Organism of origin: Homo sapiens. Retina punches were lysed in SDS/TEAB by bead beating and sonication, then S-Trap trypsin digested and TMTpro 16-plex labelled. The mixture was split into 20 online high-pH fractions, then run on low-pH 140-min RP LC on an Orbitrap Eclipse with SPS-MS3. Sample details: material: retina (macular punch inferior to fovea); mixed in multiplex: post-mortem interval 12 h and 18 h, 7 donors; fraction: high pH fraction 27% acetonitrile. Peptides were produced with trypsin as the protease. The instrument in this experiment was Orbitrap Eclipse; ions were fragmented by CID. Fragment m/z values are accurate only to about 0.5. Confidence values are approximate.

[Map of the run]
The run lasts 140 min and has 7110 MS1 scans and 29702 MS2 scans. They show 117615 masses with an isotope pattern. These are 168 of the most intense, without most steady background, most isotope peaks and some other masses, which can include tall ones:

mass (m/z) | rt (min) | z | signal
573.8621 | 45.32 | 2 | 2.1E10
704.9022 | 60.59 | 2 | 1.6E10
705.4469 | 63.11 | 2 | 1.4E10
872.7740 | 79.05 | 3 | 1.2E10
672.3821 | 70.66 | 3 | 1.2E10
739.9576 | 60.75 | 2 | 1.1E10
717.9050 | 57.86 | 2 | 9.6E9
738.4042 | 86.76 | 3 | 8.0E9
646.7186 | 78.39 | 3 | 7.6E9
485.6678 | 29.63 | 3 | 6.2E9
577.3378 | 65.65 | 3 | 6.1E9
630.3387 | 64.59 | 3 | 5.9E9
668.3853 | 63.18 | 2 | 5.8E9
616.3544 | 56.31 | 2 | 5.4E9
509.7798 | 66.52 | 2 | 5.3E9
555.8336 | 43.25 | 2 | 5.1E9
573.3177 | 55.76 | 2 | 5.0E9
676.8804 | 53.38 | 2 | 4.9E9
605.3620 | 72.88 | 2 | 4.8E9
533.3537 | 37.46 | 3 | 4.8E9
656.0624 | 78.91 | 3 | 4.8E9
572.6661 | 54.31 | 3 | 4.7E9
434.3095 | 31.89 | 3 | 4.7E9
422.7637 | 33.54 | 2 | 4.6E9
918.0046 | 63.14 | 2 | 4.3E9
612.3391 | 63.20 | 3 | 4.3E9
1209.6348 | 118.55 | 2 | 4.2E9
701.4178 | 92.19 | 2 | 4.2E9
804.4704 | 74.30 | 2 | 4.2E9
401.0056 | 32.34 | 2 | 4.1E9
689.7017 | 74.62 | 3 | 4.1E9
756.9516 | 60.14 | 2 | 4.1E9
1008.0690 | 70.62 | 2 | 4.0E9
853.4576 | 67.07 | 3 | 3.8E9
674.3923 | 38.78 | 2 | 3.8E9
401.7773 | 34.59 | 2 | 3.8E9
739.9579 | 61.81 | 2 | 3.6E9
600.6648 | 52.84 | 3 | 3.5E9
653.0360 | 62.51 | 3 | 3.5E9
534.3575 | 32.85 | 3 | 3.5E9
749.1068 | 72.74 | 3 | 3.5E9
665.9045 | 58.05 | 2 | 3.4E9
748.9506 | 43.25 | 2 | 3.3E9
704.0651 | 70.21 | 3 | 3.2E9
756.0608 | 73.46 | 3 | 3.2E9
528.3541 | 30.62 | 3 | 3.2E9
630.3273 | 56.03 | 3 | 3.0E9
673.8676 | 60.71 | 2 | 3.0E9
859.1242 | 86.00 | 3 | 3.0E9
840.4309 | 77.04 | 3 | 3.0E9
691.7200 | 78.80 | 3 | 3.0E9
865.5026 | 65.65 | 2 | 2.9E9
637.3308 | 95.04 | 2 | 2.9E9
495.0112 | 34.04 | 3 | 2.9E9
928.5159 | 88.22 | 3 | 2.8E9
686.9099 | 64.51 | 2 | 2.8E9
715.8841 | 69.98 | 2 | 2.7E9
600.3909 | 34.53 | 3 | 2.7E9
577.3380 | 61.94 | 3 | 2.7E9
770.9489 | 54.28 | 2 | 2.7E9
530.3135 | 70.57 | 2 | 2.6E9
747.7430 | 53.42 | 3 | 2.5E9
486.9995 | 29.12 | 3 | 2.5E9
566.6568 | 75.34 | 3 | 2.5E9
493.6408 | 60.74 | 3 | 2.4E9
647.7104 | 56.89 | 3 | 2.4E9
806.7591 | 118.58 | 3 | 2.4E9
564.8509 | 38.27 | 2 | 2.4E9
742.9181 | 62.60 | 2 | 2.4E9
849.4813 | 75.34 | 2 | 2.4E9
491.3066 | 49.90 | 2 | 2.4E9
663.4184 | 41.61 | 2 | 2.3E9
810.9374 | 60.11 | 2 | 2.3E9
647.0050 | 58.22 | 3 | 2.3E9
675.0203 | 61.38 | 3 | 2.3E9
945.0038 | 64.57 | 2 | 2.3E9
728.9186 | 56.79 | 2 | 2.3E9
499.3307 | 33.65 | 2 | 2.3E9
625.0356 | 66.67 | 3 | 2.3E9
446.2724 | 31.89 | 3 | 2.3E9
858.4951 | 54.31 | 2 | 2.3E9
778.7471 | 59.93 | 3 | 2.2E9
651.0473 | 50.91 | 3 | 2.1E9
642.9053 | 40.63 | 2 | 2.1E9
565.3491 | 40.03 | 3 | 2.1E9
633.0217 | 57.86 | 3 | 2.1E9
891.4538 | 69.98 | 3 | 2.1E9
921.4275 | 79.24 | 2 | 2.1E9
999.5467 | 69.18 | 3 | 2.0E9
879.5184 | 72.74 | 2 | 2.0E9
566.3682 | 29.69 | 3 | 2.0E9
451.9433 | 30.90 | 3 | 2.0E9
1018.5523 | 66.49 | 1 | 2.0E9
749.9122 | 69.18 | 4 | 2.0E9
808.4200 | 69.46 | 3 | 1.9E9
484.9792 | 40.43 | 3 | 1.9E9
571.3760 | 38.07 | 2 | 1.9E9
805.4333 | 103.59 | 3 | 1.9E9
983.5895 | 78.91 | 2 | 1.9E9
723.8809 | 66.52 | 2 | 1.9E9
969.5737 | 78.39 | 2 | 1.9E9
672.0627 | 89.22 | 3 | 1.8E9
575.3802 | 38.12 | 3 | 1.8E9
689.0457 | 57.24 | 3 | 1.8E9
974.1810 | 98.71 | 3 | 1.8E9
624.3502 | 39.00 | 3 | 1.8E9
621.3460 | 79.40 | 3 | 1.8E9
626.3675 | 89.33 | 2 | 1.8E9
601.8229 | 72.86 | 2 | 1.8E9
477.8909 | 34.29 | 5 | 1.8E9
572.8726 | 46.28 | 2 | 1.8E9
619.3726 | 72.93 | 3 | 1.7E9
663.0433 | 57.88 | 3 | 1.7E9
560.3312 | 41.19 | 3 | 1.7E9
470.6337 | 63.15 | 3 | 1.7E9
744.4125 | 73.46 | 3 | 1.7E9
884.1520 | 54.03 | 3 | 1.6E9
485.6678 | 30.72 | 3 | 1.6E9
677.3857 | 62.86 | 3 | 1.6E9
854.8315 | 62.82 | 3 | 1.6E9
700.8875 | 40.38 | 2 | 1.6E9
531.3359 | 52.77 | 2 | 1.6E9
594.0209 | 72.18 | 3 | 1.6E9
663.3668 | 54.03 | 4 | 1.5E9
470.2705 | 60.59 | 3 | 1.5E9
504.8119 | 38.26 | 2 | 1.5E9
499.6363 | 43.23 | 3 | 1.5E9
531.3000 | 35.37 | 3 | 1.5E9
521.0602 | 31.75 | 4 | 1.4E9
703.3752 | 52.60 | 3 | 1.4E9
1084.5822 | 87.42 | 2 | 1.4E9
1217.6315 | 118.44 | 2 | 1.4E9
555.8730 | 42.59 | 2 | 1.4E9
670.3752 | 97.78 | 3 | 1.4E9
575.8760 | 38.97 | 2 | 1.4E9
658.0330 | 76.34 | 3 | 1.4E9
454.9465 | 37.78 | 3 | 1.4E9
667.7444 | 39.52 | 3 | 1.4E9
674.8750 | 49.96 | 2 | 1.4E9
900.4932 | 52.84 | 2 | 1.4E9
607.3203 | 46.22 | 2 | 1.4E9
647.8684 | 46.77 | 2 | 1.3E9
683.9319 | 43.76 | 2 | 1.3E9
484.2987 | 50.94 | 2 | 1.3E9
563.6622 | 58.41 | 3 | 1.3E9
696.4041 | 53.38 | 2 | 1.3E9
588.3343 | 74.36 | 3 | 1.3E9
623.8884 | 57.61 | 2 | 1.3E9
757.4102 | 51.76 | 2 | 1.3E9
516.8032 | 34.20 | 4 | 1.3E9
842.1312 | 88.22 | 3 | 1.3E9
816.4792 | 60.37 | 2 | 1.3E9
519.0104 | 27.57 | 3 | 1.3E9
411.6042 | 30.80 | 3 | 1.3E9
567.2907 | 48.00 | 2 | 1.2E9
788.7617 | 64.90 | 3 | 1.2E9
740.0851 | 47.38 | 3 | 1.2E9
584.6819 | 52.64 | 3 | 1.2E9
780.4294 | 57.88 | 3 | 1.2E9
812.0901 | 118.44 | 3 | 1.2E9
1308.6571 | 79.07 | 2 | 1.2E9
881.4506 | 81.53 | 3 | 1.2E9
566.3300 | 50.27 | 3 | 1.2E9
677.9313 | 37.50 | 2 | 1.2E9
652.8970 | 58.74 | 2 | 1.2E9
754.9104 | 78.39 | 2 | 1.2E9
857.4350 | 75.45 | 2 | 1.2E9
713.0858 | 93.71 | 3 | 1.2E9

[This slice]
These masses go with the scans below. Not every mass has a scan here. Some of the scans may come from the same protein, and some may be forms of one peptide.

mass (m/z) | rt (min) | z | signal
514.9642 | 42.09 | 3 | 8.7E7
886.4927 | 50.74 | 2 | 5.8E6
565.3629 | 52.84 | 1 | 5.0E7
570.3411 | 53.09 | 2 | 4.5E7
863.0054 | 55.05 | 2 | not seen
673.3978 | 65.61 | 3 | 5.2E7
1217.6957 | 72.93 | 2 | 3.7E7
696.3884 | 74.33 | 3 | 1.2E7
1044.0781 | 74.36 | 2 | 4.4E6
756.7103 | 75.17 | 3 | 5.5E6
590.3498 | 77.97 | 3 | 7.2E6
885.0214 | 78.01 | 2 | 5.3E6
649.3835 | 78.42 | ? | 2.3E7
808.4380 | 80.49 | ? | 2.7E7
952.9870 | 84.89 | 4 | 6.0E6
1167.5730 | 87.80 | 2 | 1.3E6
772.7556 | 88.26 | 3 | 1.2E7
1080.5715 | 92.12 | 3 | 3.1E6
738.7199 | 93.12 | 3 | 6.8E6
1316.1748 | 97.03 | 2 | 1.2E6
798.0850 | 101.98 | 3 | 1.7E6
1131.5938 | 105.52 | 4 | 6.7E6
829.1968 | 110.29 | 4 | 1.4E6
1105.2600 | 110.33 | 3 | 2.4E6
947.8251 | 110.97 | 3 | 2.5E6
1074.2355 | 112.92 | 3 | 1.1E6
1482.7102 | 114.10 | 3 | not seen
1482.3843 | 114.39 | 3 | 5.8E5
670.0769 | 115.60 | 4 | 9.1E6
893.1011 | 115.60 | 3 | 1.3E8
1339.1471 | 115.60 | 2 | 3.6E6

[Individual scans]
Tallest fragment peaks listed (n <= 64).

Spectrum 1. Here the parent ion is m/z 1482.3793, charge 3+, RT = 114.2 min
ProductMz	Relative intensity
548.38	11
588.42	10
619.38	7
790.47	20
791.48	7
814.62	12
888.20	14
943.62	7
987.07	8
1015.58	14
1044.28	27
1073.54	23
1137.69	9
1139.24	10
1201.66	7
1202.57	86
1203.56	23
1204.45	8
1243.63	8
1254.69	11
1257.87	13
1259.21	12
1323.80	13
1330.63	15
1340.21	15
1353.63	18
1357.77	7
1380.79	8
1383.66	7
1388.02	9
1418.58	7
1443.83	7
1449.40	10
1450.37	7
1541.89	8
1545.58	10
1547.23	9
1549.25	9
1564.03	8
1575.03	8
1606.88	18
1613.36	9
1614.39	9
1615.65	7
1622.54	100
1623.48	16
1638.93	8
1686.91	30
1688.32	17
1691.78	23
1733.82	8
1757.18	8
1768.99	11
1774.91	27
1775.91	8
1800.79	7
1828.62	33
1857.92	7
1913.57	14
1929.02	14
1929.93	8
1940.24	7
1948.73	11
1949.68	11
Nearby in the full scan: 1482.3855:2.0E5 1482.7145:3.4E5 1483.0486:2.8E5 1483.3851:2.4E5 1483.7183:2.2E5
Call: [+304.2071]-LDQEPWEPGGQEEEEDGEGGPTPAYLSQATELITQALR (99%)
Protein: Sorting nexin-15 (SNX15, Q9NRS6)
What each peak is: y5+ at 588.42 | b4+ at 790.47 | b4+ isotope at 791.48 | y7+ at 814.62 | y16++ at 888.20 | y8+ at 943.62 | y18++ at 987.07 | y19++ at 1015.58 | y20++ at 1044.28 | b6+ at 1073.54 | b7+ at 1202.57 | b7+ isotope at 1203.56 | y11+ at 1243.63 | y24++ at 1259.21 | y25++ at 1323.80 | y12+ at 1330.63 | y26++ at 1388.02 | y13+ at 1443.83 | b11+ at 1541.89 | y29++ at 1545.58 | b26-H2O++ at 1549.25 | y14+ at 1606.88 | y31-H2O++ at 1613.36 | y31++ at 1622.54 | y32++ at 1686.91 | y16+ at 1774.91 | y16+ isotope at 1775.91 | y34++ at 1828.62 | y17-H2O+ at 1857.92 | b14+ at 1929.02 | b14+ isotope at 1929.93

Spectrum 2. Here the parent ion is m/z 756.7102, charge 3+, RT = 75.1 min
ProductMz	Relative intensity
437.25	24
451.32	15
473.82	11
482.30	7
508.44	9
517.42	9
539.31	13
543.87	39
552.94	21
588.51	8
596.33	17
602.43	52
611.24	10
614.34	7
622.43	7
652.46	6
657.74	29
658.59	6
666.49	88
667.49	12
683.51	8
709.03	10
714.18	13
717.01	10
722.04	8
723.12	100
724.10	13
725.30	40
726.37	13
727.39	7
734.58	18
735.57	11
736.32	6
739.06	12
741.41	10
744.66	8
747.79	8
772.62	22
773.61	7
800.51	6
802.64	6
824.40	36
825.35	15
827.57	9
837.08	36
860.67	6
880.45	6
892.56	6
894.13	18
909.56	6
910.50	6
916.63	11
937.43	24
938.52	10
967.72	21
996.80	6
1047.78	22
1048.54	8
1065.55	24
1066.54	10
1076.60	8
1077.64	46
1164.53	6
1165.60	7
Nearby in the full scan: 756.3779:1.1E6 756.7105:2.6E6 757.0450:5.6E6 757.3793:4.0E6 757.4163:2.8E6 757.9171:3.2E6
Call: [+304.2071]-HQDFNSAVQLVENFC[+57.0215]R (99%)
Protein: Prothrombin (F2, P00734)
What each peak is: b5++ at 473.82 | y3+ at 482.30 | b6++ at 517.42 | b7++ at 552.94 | y4+ at 596.33 | b8++ at 602.43 | b9++ at 666.49 | b10++ at 723.12 | y5+ at 725.30 | y5+ isotope at 726.37 | b11++ at 772.62 | y6+ at 824.40 | y6+ isotope at 825.35 | b12++ at 837.08 | b13++ at 894.13 | y7+ at 937.43 | y7+ isotope at 938.52 | b14++ at 967.72 | b15++ at 1047.78 | y8+ at 1065.55 | y8+ isotope at 1066.54 | a7+ at 1076.60 | y9+ at 1164.53

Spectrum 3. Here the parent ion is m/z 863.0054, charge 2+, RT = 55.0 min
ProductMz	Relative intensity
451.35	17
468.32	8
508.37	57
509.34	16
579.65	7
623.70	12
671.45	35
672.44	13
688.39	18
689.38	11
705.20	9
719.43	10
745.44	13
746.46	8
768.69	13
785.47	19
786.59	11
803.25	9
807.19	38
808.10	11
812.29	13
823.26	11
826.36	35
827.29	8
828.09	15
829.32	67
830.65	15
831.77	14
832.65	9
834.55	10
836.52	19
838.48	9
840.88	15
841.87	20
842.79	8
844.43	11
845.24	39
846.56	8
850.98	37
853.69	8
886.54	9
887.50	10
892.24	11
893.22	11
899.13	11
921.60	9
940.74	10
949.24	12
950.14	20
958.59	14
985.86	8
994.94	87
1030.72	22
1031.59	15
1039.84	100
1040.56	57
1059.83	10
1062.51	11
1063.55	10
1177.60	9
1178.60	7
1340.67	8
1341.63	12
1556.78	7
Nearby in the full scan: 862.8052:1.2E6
Call: [+304.2071]-IDADINVTQK[+304.2071] (55%)
Protein: Isoform 2 of Rab-like protein 2A (RABL2A, Q9UBK7-2), if the peptide is right
What each peak is: y1+ at 451.35 | y2+ at 579.65 | b4+ at 719.43

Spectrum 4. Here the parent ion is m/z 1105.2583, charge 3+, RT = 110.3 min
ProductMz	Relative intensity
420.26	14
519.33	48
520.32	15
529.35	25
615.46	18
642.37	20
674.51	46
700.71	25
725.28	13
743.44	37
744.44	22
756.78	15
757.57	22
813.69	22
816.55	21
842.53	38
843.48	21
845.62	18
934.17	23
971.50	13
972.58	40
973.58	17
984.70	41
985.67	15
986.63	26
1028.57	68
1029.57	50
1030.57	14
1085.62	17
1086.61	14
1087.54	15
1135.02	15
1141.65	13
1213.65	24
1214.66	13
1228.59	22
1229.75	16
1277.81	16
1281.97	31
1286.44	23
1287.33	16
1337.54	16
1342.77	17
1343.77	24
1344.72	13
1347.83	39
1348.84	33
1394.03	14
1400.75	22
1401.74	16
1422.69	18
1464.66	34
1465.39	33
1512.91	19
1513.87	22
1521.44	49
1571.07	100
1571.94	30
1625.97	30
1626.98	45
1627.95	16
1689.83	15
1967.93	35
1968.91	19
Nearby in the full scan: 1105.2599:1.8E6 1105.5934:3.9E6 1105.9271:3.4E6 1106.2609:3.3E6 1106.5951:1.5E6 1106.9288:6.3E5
Call: [+304.2071]-DVPSLGVLQEGLLC[+57.0215]QGDSLGEVQDLLVR (99%)
Protein: Bromodomain adjacent to zinc finger domain protein 2A (BAZ2A, Q9UIF9)
What each peak is: b1+ at 420.26 | b2+ at 519.33 | b2+ isotope at 520.32 | y5+ at 615.46 | y6+ at 743.44 | y6+ isotope at 744.44 | b13++ at 813.69 | b5+ at 816.55 | y7+ at 842.53 | y7+ isotope at 843.48 | y8+ at 971.50 | b7+ at 972.58 | b7+ isotope at 973.58 | y18++ at 986.63 | y9+ at 1028.57 | y9+ isotope at 1029.57 | b8+ at 1085.62 | b8+ isotope at 1086.61 | b18++ at 1087.54 | y10+ at 1141.65 | b9+ at 1213.65 | b9+ isotope at 1214.66 | y11+ at 1228.59 | y11+ isotope at 1229.75 | b22++ at 1286.44 | b10+ at 1342.77 | y12+ at 1343.77 | y12+ isotope at 1344.72 | y13+ at 1400.75 | y13+ isotope at 1401.74 | b25++ at 1464.66 | b12+ at 1512.91 | b12+ isotope at 1513.87 | b13+ at 1625.97

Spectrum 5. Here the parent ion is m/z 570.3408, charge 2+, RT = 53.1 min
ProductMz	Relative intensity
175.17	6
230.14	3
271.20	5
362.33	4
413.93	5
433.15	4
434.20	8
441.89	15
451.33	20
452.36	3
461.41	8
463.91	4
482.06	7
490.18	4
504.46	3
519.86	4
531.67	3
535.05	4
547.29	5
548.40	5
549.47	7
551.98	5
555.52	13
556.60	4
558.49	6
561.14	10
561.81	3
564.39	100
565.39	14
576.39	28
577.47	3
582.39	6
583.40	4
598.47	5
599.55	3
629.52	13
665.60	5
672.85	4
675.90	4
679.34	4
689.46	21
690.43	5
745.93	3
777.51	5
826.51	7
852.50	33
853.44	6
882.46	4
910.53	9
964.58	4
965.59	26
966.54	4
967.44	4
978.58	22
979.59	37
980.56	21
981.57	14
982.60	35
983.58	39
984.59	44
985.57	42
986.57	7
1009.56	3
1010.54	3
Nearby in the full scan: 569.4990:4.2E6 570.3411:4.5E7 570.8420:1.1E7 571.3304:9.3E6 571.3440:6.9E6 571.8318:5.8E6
Call: [+304.2071]-GVDLYLR (99%)
Protein: Exportin-T (XPOT, O43592)
What each peak is: y1+ at 175.17 | y2-NH3+ at 271.20 | b1+ at 362.33 | y3-NH3+ at 434.20 | y3+ at 451.33 | y3+ isotope at 452.36 | b2+ at 461.41 | y4-NH3+ at 547.29 | a3+ at 548.40 | b3-H2O+ at 558.49 | prec-H2O++ at 561.14 | y4+ at 564.39 | y4+ isotope at 565.39 | b3+ at 576.39 | b3+ isotope at 577.47 | y5+ at 679.34 | b4+ at 689.46 | b4+ isotope at 690.43 | b5+ at 852.50 | b5+ isotope at 853.44 | b6+ at 965.59 | b6+ isotope at 966.54

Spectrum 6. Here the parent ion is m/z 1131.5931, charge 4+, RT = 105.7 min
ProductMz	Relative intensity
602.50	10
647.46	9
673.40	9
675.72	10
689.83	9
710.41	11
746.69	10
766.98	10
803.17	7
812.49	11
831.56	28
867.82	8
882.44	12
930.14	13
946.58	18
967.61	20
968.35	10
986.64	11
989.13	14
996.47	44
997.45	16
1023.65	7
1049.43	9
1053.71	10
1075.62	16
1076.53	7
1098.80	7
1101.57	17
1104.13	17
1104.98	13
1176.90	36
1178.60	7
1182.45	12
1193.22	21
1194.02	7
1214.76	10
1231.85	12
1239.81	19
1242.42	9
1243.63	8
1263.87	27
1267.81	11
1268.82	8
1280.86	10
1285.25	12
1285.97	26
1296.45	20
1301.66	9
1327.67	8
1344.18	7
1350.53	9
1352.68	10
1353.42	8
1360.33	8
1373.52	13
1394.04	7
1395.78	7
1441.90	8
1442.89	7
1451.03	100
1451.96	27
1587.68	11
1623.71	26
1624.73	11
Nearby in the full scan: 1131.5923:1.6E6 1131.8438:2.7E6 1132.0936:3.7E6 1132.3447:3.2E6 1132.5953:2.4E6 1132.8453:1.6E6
Call: [+304.2071]-TAC[+57.0215]GGMNPQEC[+57.0215]LPVILDVGTENEELLK[+304.2071]DPLYIGLR (99%)
Protein: NADP-dependent malic enzyme (ME1, P48163)
What each peak is: y10++ at 746.69 | y11++ at 803.17 | y7+ at 831.56 | b6+ at 882.44 | y8+ at 946.58 | y14++ at 989.13 | b7+ at 996.47 | b7+ isotope at 997.45 | b16++ at 1023.65 | y15++ at 1053.71 | b8-H2O+ at 1075.62 | y16++ at 1104.13 | y28+++ at 1176.90 | y18++ at 1182.45 | y19++ at 1239.81 | y20++ or y32+++ at 1296.45 | b10+ at 1350.53 | y21++ at 1352.68 | b23++ at 1395.78 | y23++ at 1451.03 | y25++ at 1587.68 | b12+ at 1623.71 | b12+ isotope at 1624.73

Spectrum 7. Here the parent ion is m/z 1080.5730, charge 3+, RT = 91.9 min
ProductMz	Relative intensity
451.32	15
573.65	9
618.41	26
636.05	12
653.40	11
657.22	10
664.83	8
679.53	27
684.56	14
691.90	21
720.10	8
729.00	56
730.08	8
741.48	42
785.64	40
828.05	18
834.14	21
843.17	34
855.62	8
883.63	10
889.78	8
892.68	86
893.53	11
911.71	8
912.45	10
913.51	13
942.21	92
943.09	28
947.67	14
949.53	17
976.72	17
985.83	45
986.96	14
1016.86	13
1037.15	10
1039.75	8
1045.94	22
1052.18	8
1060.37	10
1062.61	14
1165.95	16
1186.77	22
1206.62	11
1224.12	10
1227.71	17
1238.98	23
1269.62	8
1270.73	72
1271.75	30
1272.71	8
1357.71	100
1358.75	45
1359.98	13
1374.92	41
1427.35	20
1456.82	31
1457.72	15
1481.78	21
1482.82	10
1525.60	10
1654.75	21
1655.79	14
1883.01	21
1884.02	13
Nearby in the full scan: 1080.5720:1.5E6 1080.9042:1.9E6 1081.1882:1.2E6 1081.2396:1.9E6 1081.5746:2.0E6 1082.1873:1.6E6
Call: [+304.2071]-GQFYLDAQTGALDVVSPLDYETTK[+304.2071] (90%)
Protein: Cadherin EGF LAG seven-pass G-type receptor 2 (CELSR2, Q9HCU4)
What each peak is: y1+ at 451.32 | y8++ at 636.05 | y3+ at 653.40 | b9++ at 664.83 | y9++ at 679.53 | y10++ or b11++ at 729.00 | b12++ at 785.64 | b13-H2O++ at 834.14 | b13++ at 843.17 | b14-H2O++ or y13-H2O++ at 883.63 | y13++ or b14++ at 892.68 | b5+ at 913.51 | b15++ at 942.21 | y15-H2O++ at 947.67 | b16-H2O++ at 976.72 | b16++ at 985.83 | b8+ at 1227.71 | y8+ at 1270.73 | y8+ isotope at 1271.75 | y9+ at 1357.71 | y9+ isotope at 1358.75 | y10+ at 1456.82 | y10+ isotope at 1457.72 | b15+ at 1883.01 | b15+ isotope at 1884.02

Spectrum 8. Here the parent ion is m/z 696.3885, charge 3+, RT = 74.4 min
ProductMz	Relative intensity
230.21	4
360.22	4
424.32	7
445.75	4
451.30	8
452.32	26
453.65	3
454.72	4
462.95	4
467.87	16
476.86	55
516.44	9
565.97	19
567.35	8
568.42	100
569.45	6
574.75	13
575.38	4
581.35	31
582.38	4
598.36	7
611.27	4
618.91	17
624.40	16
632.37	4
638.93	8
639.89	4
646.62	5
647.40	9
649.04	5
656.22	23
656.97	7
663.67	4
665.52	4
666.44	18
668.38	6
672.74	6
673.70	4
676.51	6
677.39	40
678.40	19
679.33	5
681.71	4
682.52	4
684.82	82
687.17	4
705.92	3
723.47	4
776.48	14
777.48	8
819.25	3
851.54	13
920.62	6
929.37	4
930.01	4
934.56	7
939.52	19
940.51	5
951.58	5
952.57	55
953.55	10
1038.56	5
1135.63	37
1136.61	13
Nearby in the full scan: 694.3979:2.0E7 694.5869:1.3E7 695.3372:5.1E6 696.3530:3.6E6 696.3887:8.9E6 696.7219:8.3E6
Call: [+304.2071]-YVVGQTPVYVPYEIR (99%)
Protein: Neurofascin (NFASC, O94856)
What each peak is: b6++ at 476.86 | b7-H2O++ at 516.44 | b8-H2O++ at 565.97 | b2+ at 567.35 | y9++ at 568.42 | b8++ at 574.75 | y10++ at 618.91 | b9-H2O++ at 647.40 | b9++ at 656.22 | b3+ at 666.44 | y5+ at 677.39 | y5+ isotope at 678.40 | b10++ at 705.92 | b4+ at 723.47 | y6+ at 776.48 | y6+ isotope at 777.48 | b5+ at 851.54 | b6-H2O+ at 934.56 | y7+ at 939.52 | y7+ isotope at 940.51 | b6+ at 952.57 | b6+ isotope at 953.55 | y8+ at 1038.56 | y9+ at 1135.63 | y9+ isotope at 1136.61

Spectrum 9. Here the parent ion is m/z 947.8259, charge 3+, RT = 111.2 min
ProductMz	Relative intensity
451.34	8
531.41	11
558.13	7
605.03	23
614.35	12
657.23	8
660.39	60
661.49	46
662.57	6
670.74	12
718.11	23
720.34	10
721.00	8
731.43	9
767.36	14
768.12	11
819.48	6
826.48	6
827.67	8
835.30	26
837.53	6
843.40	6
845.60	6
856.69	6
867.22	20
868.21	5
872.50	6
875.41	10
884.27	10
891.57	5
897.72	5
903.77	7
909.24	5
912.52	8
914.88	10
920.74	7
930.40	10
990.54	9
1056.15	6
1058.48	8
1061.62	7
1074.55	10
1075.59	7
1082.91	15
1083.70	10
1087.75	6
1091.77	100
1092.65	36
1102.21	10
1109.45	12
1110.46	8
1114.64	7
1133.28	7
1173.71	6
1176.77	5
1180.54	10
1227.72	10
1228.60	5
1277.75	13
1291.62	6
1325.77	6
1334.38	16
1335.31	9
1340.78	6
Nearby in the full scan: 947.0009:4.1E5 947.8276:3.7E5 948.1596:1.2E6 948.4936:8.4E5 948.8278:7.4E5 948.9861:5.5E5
Call: [+304.2071]-SDTTYLEILVNDVNDNAPQFLR (90%)
Protein: Cadherin EGF LAG seven-pass G-type receptor 2 (CELSR2, Q9HCU4)
What each peak is: y5+ at 660.39 | y6+ at 731.43 | b12++ at 835.30 | y7+ at 845.60 | b5+ at 872.50 | b16++ at 1056.15 | y9+ at 1074.55 | y9+ isotope at 1075.59 | b17++ at 1091.77 | b7+ at 1114.64 | y10+ at 1173.71 | b8+ at 1227.72 | b8+ isotope at 1228.60 | b20++ at 1277.75 | b21++ at 1334.38 | b9+ at 1340.78

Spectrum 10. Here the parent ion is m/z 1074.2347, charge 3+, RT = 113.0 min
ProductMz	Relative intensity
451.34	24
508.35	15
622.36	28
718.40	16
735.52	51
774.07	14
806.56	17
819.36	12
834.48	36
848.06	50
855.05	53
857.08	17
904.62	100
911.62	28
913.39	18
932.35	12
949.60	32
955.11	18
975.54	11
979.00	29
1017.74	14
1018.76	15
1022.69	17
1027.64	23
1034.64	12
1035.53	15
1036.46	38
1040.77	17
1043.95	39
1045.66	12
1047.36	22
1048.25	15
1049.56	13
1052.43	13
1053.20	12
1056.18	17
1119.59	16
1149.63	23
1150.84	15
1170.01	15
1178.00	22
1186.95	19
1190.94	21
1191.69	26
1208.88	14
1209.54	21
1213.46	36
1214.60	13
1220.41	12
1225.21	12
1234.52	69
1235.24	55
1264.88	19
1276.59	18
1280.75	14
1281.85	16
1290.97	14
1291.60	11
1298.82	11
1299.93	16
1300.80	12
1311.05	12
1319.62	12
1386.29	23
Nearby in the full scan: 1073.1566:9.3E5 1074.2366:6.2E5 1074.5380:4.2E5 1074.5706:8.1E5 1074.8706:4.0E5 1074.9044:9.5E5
Call: [+304.2071]-AQNSTELAAEEYTLMSIDTIINGK[+304.2071] (99%)
Protein: Glutamate--cysteine ligase catalytic subunit (GCLC, P48506)
What each peak is: y1+ at 451.34 | y2+ at 508.35 | y3+ at 622.36 | y4+ at 735.52 | b5+ or b12++ at 806.56 | b13-H2O++ at 848.06 | b13++ at 857.08 | b14-H2O++ at 904.62 | y6+ at 949.60 | b15++ at 979.00 | b16++ at 1022.69 | b8+ at 1119.59 | b20-H2O++ at 1234.52 | y9+ at 1264.88 | b10+ at 1319.62

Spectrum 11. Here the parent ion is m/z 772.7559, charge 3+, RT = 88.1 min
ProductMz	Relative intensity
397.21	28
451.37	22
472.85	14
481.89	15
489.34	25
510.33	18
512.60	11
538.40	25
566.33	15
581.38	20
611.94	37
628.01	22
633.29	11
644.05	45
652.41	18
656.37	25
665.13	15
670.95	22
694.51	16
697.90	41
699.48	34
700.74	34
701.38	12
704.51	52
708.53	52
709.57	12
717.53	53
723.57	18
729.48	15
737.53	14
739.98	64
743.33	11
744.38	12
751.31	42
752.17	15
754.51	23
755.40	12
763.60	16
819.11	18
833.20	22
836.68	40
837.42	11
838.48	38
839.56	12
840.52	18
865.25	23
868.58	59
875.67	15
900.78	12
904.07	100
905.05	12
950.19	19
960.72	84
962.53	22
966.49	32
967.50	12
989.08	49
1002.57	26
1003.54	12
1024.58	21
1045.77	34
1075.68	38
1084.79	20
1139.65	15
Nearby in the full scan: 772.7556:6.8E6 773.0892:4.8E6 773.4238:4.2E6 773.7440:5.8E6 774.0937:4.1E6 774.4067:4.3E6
Call: [+304.2071]-LSDQTILFQGAGEAALGIAH (90%)
Protein: NADP-dependent malic enzyme (ME1, P48163)
What each peak is: y4+ at 397.21 | y5+ at 510.33 | y6+ at 581.38 | y7+ at 652.41 | b10++ at 704.51 | b11++ at 739.98 | b13++ at 833.20 | y9+ at 838.48 | y9+ isotope at 839.56 | b14++ at 868.58 | b15++ at 904.07 | y19++ at 950.19 | b16++ at 960.72 | b6+ at 962.53 | y11+ at 966.49 | y11+ isotope at 967.50 | b17++ at 989.08 | b18++ at 1045.77 | b7+ at 1075.68

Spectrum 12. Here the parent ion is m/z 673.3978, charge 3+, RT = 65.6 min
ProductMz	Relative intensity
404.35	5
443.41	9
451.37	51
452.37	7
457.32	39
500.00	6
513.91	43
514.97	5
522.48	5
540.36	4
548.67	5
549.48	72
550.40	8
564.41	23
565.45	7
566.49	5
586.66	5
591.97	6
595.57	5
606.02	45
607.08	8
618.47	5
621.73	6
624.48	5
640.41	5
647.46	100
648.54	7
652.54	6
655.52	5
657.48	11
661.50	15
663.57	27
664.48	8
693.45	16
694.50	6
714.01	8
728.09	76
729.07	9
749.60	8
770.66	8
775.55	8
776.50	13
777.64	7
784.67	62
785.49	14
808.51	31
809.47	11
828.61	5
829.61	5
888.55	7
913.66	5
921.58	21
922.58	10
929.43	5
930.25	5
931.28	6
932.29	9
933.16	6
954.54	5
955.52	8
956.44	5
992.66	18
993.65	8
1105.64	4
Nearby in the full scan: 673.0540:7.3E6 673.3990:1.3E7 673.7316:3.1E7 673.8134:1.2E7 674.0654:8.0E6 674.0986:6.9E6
Call: [+304.2071]-SVGIDHLALDEIK[+304.2071] (99%)
Protein: Glyoxylate reductase/hydroxypyruvate reductase (GRHPR, Q9UBQ7)
What each peak is: y1+ at 451.37 | y1+ isotope at 452.37 | b6++ at 457.32 | b7++ at 513.91 | b8++ at 549.48 | y2+ at 564.41 | y2+ isotope at 565.45 | b9++ at 606.02 | b4+ at 661.50 | b10++ at 663.57 | y3+ at 693.45 | y3+ isotope at 694.50 | b11++ at 728.09 | b5+ at 776.50 | b5+ isotope at 777.64 | b12++ at 784.67 | y4+ at 808.51 | y4+ isotope at 809.47 | b6+ at 913.66 | y5+ at 921.58 | y5+ isotope at 922.58 | y6+ at 992.66 | y6+ isotope at 993.65 | y7+ at 1105.64

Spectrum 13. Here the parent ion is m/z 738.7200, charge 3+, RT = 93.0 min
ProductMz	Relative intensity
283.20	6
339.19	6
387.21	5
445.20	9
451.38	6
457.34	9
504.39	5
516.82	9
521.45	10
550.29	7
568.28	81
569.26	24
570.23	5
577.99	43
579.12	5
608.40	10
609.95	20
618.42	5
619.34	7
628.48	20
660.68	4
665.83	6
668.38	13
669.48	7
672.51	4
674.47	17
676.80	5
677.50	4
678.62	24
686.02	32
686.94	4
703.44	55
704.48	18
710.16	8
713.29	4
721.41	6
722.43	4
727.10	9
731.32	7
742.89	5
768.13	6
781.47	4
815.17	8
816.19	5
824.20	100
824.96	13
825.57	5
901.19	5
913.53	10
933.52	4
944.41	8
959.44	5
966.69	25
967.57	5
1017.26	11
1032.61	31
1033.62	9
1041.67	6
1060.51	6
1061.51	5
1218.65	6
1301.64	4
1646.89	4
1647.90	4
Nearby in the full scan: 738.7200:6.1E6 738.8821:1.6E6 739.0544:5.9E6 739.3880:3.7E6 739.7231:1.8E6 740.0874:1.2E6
Call: [+304.2071]-AQAQPIQLTDLYPGMTY (99%)
Protein: Neurofascin (NFASC, O94856)
What each peak is: y2+ at 283.20 | b6++ at 457.34 | b2+ at 504.39 | b7++ at 521.45 | y5-H2O+ at 550.29 | y5+ at 568.28 | y5+ isotope at 569.26 | b8++ at 577.99 | b9++ at 628.48 | b10++ at 686.02 | b4+ at 703.44 | b4+ isotope at 704.48 | y6-H2O+ at 713.29 | y6+ at 731.32 | b12-H2O++ at 815.17 | b12++ at 824.20 | b14++ at 901.19 | b6+ at 913.53 | y8+ at 959.44 | b15++ at 966.69 | b16++ at 1017.26 | b7+ at 1041.67 | y9+ at 1060.51 | y9+ isotope at 1061.51 | y11+ at 1301.64 | b12+ at 1646.89 | b12+ isotope at 1647.90

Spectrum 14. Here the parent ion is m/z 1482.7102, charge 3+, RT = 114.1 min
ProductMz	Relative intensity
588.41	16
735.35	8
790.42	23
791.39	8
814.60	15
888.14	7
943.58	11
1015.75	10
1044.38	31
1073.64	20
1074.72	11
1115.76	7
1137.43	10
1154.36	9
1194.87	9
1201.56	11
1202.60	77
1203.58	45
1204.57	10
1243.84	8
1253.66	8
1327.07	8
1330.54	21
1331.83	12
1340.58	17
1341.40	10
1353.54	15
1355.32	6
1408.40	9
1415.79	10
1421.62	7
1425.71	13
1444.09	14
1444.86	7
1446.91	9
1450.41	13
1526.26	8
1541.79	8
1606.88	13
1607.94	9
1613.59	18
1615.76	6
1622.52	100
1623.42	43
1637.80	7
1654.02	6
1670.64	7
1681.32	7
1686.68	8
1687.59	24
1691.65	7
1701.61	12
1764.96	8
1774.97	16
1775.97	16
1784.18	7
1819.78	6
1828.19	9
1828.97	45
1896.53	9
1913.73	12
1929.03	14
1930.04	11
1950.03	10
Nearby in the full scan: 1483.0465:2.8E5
Call: [+304.2071]-LDQEPWEPGGQEEEEDGEGGPTPAYLSQATELITQALR isolated at M+1 (50%) / [+304.2071]-LDQEPWEPGGQEEEEDGEGGPTPAYLSQ[+0.9840]ATELITQALR (5%) / [+304.2071]-LDQEPWEPGGQ[+0.9840]EEEEDGEGGPTPAYLSQATELITQALR (5%)
Protein: Sorting nexin-15 (SNX15, Q9NRS6), if the peptide is right
What each peak is (first sequence): y5+ at 588.41 | b4+ at 790.42 | b4+ isotope at 791.39 | y7+ at 814.60 | y16++ at 888.14 | y8+ at 943.58 | y19++ at 1015.75 | y20++ or y9+ at 1044.38 | b6+ at 1073.64 | b6+ isotope at 1074.72 | y10+ at 1115.76 | y22++ at 1137.43 | y23++ at 1194.87 | b7+ at 1202.60 | b7+ isotope at 1203.58 | y11+ at 1243.84 | b22-H2O++ at 1327.07 | y12+ at 1330.54 | b11+ at 1541.79 | y14+ at 1606.88 | y14+ isotope at 1607.94 | y31++ at 1622.52 | b12+ at 1670.64 | y32++ at 1686.68 | b29++ at 1701.61 | y16+ at 1774.97 | y16+ isotope at 1775.97 | y34++ at 1828.19 | b14+ at 1929.03 | b14+ isotope at 1930.04

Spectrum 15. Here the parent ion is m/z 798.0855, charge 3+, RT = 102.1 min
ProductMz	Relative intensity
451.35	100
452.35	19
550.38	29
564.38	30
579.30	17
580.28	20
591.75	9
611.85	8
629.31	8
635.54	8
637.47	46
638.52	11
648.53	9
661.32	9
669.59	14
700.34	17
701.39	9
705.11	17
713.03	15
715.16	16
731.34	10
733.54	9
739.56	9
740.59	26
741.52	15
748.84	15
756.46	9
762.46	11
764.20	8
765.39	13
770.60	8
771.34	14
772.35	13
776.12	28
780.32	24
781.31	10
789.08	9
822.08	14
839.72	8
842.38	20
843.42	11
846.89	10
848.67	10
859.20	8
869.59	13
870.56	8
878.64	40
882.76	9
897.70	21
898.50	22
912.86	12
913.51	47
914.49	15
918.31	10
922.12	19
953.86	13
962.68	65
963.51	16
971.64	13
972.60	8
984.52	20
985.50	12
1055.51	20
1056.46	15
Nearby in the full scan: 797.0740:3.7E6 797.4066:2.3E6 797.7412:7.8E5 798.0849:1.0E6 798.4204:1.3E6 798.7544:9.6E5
Call: [+42.0106]-GSSAAAAAAAAAAADSAQWLSVK[+304.2071] (99%)
Protein: Isoform 5 of Probable E3 ubiquitin-protein ligase HECTD4 (HECTD4, Q9Y4D8-5)
What each peak is: y1+ at 451.35 | y1+ isotope at 452.35 | y2+ at 550.38 | b8+ at 629.31 | y3+ at 637.47 | y3+ isotope at 638.52 | b9+ at 700.34 | b9+ isotope at 701.39 | y4-NH3+ at 733.54 | y11++ at 740.59 | b10+ at 771.34 | y12++ at 776.12 | b19++ at 822.08 | b11+ at 842.38 | b11+ isotope at 843.42 | b20++ at 878.64 | y15++ at 882.76 | b12+ at 913.51 | b12+ isotope at 914.49 | y16++ at 918.31 | b21++ at 922.12 | b22-H2O++ at 962.68 | b22++ at 971.64 | b13+ at 984.52 | b13+ isotope at 985.50 | b14+ at 1055.51 | b14+ isotope at 1056.46

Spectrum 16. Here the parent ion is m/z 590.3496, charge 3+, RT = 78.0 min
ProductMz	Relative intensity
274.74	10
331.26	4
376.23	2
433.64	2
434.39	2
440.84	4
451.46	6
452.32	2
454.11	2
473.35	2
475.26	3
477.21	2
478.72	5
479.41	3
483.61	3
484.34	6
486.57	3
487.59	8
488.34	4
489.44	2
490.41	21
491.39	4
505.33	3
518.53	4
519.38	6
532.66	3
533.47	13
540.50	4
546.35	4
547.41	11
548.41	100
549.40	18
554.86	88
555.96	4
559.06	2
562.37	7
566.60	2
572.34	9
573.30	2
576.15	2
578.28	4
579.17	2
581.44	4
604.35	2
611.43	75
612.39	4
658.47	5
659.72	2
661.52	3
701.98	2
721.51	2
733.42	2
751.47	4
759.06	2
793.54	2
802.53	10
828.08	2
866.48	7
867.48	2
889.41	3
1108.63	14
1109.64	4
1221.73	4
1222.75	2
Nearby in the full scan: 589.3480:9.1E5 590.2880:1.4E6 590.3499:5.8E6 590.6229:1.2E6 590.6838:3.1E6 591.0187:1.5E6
Call: [+304.2071]-EVAFDLEIPK[+304.2071] (99%)
Protein: Inter-alpha-trypsin inhibitor heavy chain H1 (ITIH1, P19827)
What each peak is: y2++ at 274.74 | y3++ at 331.26 | y1+ at 451.46 | y1+ isotope at 452.32 | b6++ at 490.41 | a2+ at 505.33 | b2+ at 533.47 | y2+ at 548.41 | y2+ isotope at 549.40 | b7++ at 554.86 | b3+ at 604.35 | b8++ at 611.43 | y3+ at 661.52 | b4-H2O+ at 733.42 | b4+ at 751.47 | b5+ at 866.48 | b5+ isotope at 867.48 | b7+ at 1108.63 | b7+ isotope at 1109.64 | b8+ at 1221.73 | b8+ isotope at 1222.75

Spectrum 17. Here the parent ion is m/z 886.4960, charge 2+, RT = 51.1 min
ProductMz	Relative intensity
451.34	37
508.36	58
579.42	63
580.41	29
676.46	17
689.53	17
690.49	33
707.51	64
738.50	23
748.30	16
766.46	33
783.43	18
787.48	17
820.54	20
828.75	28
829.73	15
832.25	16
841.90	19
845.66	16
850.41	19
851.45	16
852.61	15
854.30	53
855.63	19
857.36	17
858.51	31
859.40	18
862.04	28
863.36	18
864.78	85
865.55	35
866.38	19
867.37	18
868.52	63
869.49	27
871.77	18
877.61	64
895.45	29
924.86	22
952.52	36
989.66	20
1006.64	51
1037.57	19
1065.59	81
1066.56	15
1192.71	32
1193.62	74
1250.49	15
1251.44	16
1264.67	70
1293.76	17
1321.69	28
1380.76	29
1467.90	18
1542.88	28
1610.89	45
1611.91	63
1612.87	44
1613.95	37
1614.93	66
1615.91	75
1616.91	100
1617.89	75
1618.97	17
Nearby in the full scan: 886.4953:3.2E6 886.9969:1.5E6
Call: [+304.2071]-SSTWEGIQAGK[+304.2071] (99%)
Protein: Transaldolase (TALDO1, P37837)
What each peak is: y1+ or a2+ at 451.34 | y2+ at 508.36 | y3+ at 579.42 | b3+ at 580.41 | y4-H2O+ at 689.53 | y4+ at 707.51 | a4+ at 738.50 | b4+ at 766.46 | y5+ at 820.54 | b5+ at 895.45 | b6+ at 952.52 | y7-NH3+ at 989.66 | y7+ at 1006.64 | a7+ at 1037.57 | b7+ at 1065.59 | b7+ isotope at 1066.56 | y8+ at 1192.71 | b8+ at 1193.62 | b9+ at 1264.67 | y9+ at 1293.76 | b10+ at 1321.69 | y10+ at 1380.76

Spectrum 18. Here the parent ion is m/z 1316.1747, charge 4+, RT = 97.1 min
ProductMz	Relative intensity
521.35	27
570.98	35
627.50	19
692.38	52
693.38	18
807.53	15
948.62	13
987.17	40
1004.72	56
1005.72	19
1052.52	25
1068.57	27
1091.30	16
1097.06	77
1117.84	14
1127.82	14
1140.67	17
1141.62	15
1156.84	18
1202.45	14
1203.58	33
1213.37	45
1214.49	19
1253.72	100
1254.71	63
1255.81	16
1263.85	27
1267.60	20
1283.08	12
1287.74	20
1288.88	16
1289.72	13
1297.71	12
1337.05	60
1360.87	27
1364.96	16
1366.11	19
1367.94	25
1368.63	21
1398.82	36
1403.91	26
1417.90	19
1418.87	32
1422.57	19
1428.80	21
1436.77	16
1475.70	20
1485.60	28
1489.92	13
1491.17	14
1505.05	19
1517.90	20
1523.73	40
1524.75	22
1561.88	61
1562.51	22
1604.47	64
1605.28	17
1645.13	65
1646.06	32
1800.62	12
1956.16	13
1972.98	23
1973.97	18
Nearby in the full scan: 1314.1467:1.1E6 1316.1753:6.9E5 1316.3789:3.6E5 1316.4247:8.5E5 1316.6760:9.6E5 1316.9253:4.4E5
Call: [+304.2071]-HSNALVDVLPPEADSSIMMLTSDQK[+304.2071]PDVMYADIGGM[+15.9949]DIQK[+304.2071] isolated at M+1 (70%) / [+304.2071]-HSNALVDVLPPEADSSIMMLTSDQK[+304.2071]PDVM[+15.9949]YADIGGMDIQK[+304.2071] isolated at M+1 (25%)
These differ only in where the modification sits.
Protein: 26S proteasome regulatory subunit 6B (PSMC4, P43686)
What each peak is (first sequence): b7++ at 521.35 | b8++ at 570.98 | b9++ at 627.50 | y3+ at 692.38 | y3+ isotope at 693.38 | y4+ at 807.53 | y15++ at 987.17 | y7+ at 1068.57 | b25+++ at 1097.06 | b8+ at 1140.67 | b8+ isotope at 1141.62 | b19++ at 1156.84 | b20++ at 1213.37 | b9+ at 1253.72 | b9+ isotope at 1254.71 | b21++ at 1263.85 | y31+++ at 1337.05 | b32+++ at 1360.87 | b23++ at 1364.96 | b33+++ at 1398.82 | y20++ at 1418.87 | b24++ at 1428.80 | b35+++ at 1436.77 | y21++ at 1475.70 | b36+++ at 1485.60 | b37+++ at 1523.73 | b38+++ at 1561.88 | b39+++ at 1604.47 | b25++ at 1645.13 | b28++ at 1800.62 | y30++ at 1956.16 | y15+ at 1972.98 | y15+ isotope at 1973.97

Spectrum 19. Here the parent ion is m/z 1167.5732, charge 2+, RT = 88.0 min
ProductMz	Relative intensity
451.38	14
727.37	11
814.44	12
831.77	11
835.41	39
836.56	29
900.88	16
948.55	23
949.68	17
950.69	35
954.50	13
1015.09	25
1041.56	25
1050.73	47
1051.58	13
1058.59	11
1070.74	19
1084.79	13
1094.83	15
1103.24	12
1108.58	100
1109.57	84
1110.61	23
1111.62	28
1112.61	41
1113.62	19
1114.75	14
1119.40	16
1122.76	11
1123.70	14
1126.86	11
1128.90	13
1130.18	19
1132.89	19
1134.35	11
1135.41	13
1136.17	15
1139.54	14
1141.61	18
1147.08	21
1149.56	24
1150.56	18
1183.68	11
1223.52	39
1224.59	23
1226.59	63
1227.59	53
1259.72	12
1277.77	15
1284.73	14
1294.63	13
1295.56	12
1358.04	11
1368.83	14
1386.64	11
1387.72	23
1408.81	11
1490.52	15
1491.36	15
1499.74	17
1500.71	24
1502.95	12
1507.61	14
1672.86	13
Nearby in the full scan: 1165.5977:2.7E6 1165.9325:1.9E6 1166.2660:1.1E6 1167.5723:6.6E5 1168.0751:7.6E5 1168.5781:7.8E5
Call: [+304.2071]-ATENDIYN[+0.9840]FFSPLNPMR (85%)
Protein: Heterogeneous nuclear ribonucleoprotein H2 (HNRNPH2, P55795)
What each peak is: y6+ at 727.37 | y7+ at 814.44 | b5+ at 835.41 | b6+ at 948.55 | b6+ isotope at 949.68 | y9+ at 1108.58 | y9+ isotope at 1109.57 | b7+ at 1111.62 | y10+ at 1223.52 | y10+ isotope at 1224.59 | b8+ at 1226.59 | b8+ isotope at 1227.59 | y11+ at 1386.64 | y12+ at 1499.74

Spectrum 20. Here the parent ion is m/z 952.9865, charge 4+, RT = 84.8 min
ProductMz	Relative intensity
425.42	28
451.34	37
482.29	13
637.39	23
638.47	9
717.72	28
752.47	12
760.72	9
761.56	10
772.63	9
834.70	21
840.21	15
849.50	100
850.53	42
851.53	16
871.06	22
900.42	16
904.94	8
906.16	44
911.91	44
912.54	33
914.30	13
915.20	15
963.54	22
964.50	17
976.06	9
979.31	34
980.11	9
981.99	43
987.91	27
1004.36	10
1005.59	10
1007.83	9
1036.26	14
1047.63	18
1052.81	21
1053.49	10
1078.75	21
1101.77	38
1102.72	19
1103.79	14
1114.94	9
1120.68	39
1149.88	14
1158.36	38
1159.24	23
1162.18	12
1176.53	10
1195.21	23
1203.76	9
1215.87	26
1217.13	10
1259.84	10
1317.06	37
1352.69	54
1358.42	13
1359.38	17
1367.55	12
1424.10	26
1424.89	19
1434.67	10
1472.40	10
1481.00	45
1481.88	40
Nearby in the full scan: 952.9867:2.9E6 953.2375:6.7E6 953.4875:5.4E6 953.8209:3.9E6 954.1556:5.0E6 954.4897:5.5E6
Call: [+304.2071]-VK[+304.2071]PEELESFC[+57.0215]EGGMLDSDTLNPDWK[+304.2071] (99%)
Protein: SR-related and CTD-associated factor 4 (SCAF4, O95104)
What each peak is: y4++ at 425.42 | y1+ at 451.34 | y5++ at 482.29 | y2+ at 637.39 | y2+ isotope at 638.47 | b7++ at 717.72 | y3+ at 752.47 | b9++ at 834.70 | y4+ at 849.50 | y4+ isotope at 850.53 | y5+ at 963.54 | b11++ at 979.31 | b12++ at 1007.83 | b13++ at 1036.26 | b14++ at 1101.77 | b15++ at 1158.36 | b16++ at 1215.87 | b18++ at 1317.06 | b19-H2O++ at 1358.42 | b19++ at 1367.55 | b20++ at 1424.10 | b21++ at 1481.00

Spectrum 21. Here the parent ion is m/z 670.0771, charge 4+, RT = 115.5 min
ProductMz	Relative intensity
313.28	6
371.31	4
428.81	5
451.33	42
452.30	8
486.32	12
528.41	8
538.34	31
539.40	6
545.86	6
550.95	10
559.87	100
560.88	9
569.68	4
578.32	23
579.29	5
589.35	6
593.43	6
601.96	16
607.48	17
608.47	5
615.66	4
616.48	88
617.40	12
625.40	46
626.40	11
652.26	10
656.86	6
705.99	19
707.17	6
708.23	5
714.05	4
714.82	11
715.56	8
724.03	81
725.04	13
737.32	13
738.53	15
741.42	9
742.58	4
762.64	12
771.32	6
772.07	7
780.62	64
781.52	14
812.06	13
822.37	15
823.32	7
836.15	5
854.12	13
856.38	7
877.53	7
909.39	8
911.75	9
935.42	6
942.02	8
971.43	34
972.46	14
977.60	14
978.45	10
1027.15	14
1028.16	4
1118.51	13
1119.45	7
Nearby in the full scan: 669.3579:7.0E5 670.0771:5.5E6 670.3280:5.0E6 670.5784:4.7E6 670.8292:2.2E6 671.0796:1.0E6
Call: [+304.2071]-GSEYDDFLDEFMEAVSSK[+304.2071] (99%)
Protein: NADP-dependent malic enzyme (ME1, P48163)
What each peak is: y3++ at 313.28 | y1+ at 451.33 | y1+ isotope at 452.30 | b6++ at 486.32 | y7++ at 528.41 | y2+ at 538.34 | y2+ isotope at 539.40 | b7++ at 559.87 | b3+ at 578.32 | b3+ isotope at 579.29 | y8++ at 601.96 | b8++ at 616.48 | y3+ at 625.40 | y3+ isotope at 626.40 | y10-H2O++ at 714.82 | y10++ at 724.03 | b10++ at 738.53 | b4+ at 741.42 | b4+ isotope at 742.58 | y11++ at 780.62 | b11++ at 812.06 | y12++ at 854.12 | b5+ at 856.38 | b12++ at 877.53 | y13++ at 911.75 | b13++ at 942.02 | b6+ at 971.43 | b6+ isotope at 972.46 | b14++ at 977.60 | b15++ at 1027.15 | b7+ at 1118.51 | b7+ isotope at 1119.45

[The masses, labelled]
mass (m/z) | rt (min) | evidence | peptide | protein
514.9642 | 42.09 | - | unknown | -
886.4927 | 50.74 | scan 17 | [+304.2071]-SSTWEGIQAGK[+304.2071] | TALDO1
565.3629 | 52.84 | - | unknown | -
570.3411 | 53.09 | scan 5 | [+304.2071]-GVDLYLR | XPOT
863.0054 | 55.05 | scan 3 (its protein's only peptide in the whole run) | [+304.2071]-IDADINVTQK[+304.2071] (uncertain) | RABL2A, if the peptide is right (rests on one peptide)
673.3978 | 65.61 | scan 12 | [+304.2071]-SVGIDHLALDEIK[+304.2071] | GRHPR
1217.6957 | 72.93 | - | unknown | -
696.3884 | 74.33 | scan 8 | [+304.2071]-YVVGQTPVYVPYEIR | NFASC
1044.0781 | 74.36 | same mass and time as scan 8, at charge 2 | [+304.2071]-YVVGQTPVYVPYEIR | NFASC
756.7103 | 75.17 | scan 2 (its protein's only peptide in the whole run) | [+304.2071]-HQDFNSAVQLVENFC[+57.0215]R | F2 (rests on one peptide)
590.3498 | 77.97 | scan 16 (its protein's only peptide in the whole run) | [+304.2071]-EVAFDLEIPK[+304.2071] | ITIH1 (rests on one peptide)
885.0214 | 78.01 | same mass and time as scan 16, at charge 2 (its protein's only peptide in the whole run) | [+304.2071]-EVAFDLEIPK[+304.2071] | ITIH1 (rests on one peptide)
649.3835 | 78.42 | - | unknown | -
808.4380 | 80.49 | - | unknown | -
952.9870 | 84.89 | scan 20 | [+304.2071]-VK[+304.2071]PEELESFC[+57.0215]EGGMLDSDTLNPDWK[+304.2071] | SCAF4
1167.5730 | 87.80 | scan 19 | [+304.2071]-ATENDIYN[+0.9840]FFSPLNPMR | HNRNPH2
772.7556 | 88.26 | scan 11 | [+304.2071]-LSDQTILFQGAGEAALGIAH | ME1
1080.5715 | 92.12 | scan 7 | [+304.2071]-GQFYLDAQTGALDVVSPLDYETTK[+304.2071] | CELSR2
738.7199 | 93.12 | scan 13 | [+304.2071]-AQAQPIQLTDLYPGMTY | NFASC
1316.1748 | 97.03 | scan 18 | [+304.2071]-HSNALVDVLPPEADSSIMMLTSDQK[+304.2071]PDVMYADIGGM[+15.9949]DIQK[+304.2071] isolated at M+1 (site uncertain) | PSMC4
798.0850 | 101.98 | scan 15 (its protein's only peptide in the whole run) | [+42.0106]-GSSAAAAAAAAAAADSAQWLSVK[+304.2071] | HECTD4 (rests on one peptide)
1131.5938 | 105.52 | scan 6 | [+304.2071]-TAC[+57.0215]GGMNPQEC[+57.0215]LPVILDVGTENEELLK[+304.2071]DPLYIGLR | ME1
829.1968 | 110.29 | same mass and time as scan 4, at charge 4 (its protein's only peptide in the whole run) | [+304.2071]-DVPSLGVLQEGLLC[+57.0215]QGDSLGEVQDLLVR | BAZ2A (rests on one peptide)
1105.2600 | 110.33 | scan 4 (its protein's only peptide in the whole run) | [+304.2071]-DVPSLGVLQEGLLC[+57.0215]QGDSLGEVQDLLVR | BAZ2A (rests on one peptide)
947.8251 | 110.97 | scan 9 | [+304.2071]-SDTTYLEILVNDVNDNAPQFLR | CELSR2
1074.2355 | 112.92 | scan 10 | [+304.2071]-AQNSTELAAEEYTLMSIDTIINGK[+304.2071] | GCLC
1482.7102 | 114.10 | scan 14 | [+304.2071]-LDQEPWEPGGQEEEEDGEGGPTPAYLSQATELITQALR isolated at M+1 (uncertain) | SNX15, if the peptide is right
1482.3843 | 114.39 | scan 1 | [+304.2071]-LDQEPWEPGGQEEEEDGEGGPTPAYLSQATELITQALR | SNX15
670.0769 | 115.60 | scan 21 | [+304.2071]-GSEYDDFLDEFMEAVSSK[+304.2071] | ME1
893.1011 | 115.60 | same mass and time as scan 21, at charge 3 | [+304.2071]-GSEYDDFLDEFMEAVSSK[+304.2071] | ME1
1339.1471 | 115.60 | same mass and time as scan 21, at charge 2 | [+304.2071]-GSEYDDFLDEFMEAVSSK[+304.2071] | ME1

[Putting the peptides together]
- Scans 6, 11 and 21: 3 peptides of NADP-dependent malic enzyme (ME1, P48163). These scans cover residues 178-212, 218-235 and 292-311 of its 572 residues.
- Scans 7 and 9: 2 peptides of Cadherin EGF LAG seven-pass G-type receptor 2 (CELSR2, Q9HCU4). These scans cover residues 445-468 and 796-817 of its 2923 residues.
- Scans 8 and 13: 2 peptides of Neurofascin (NFASC, O94856). These scans cover residues 786-800 and 1164-1180 of its 1347 residues.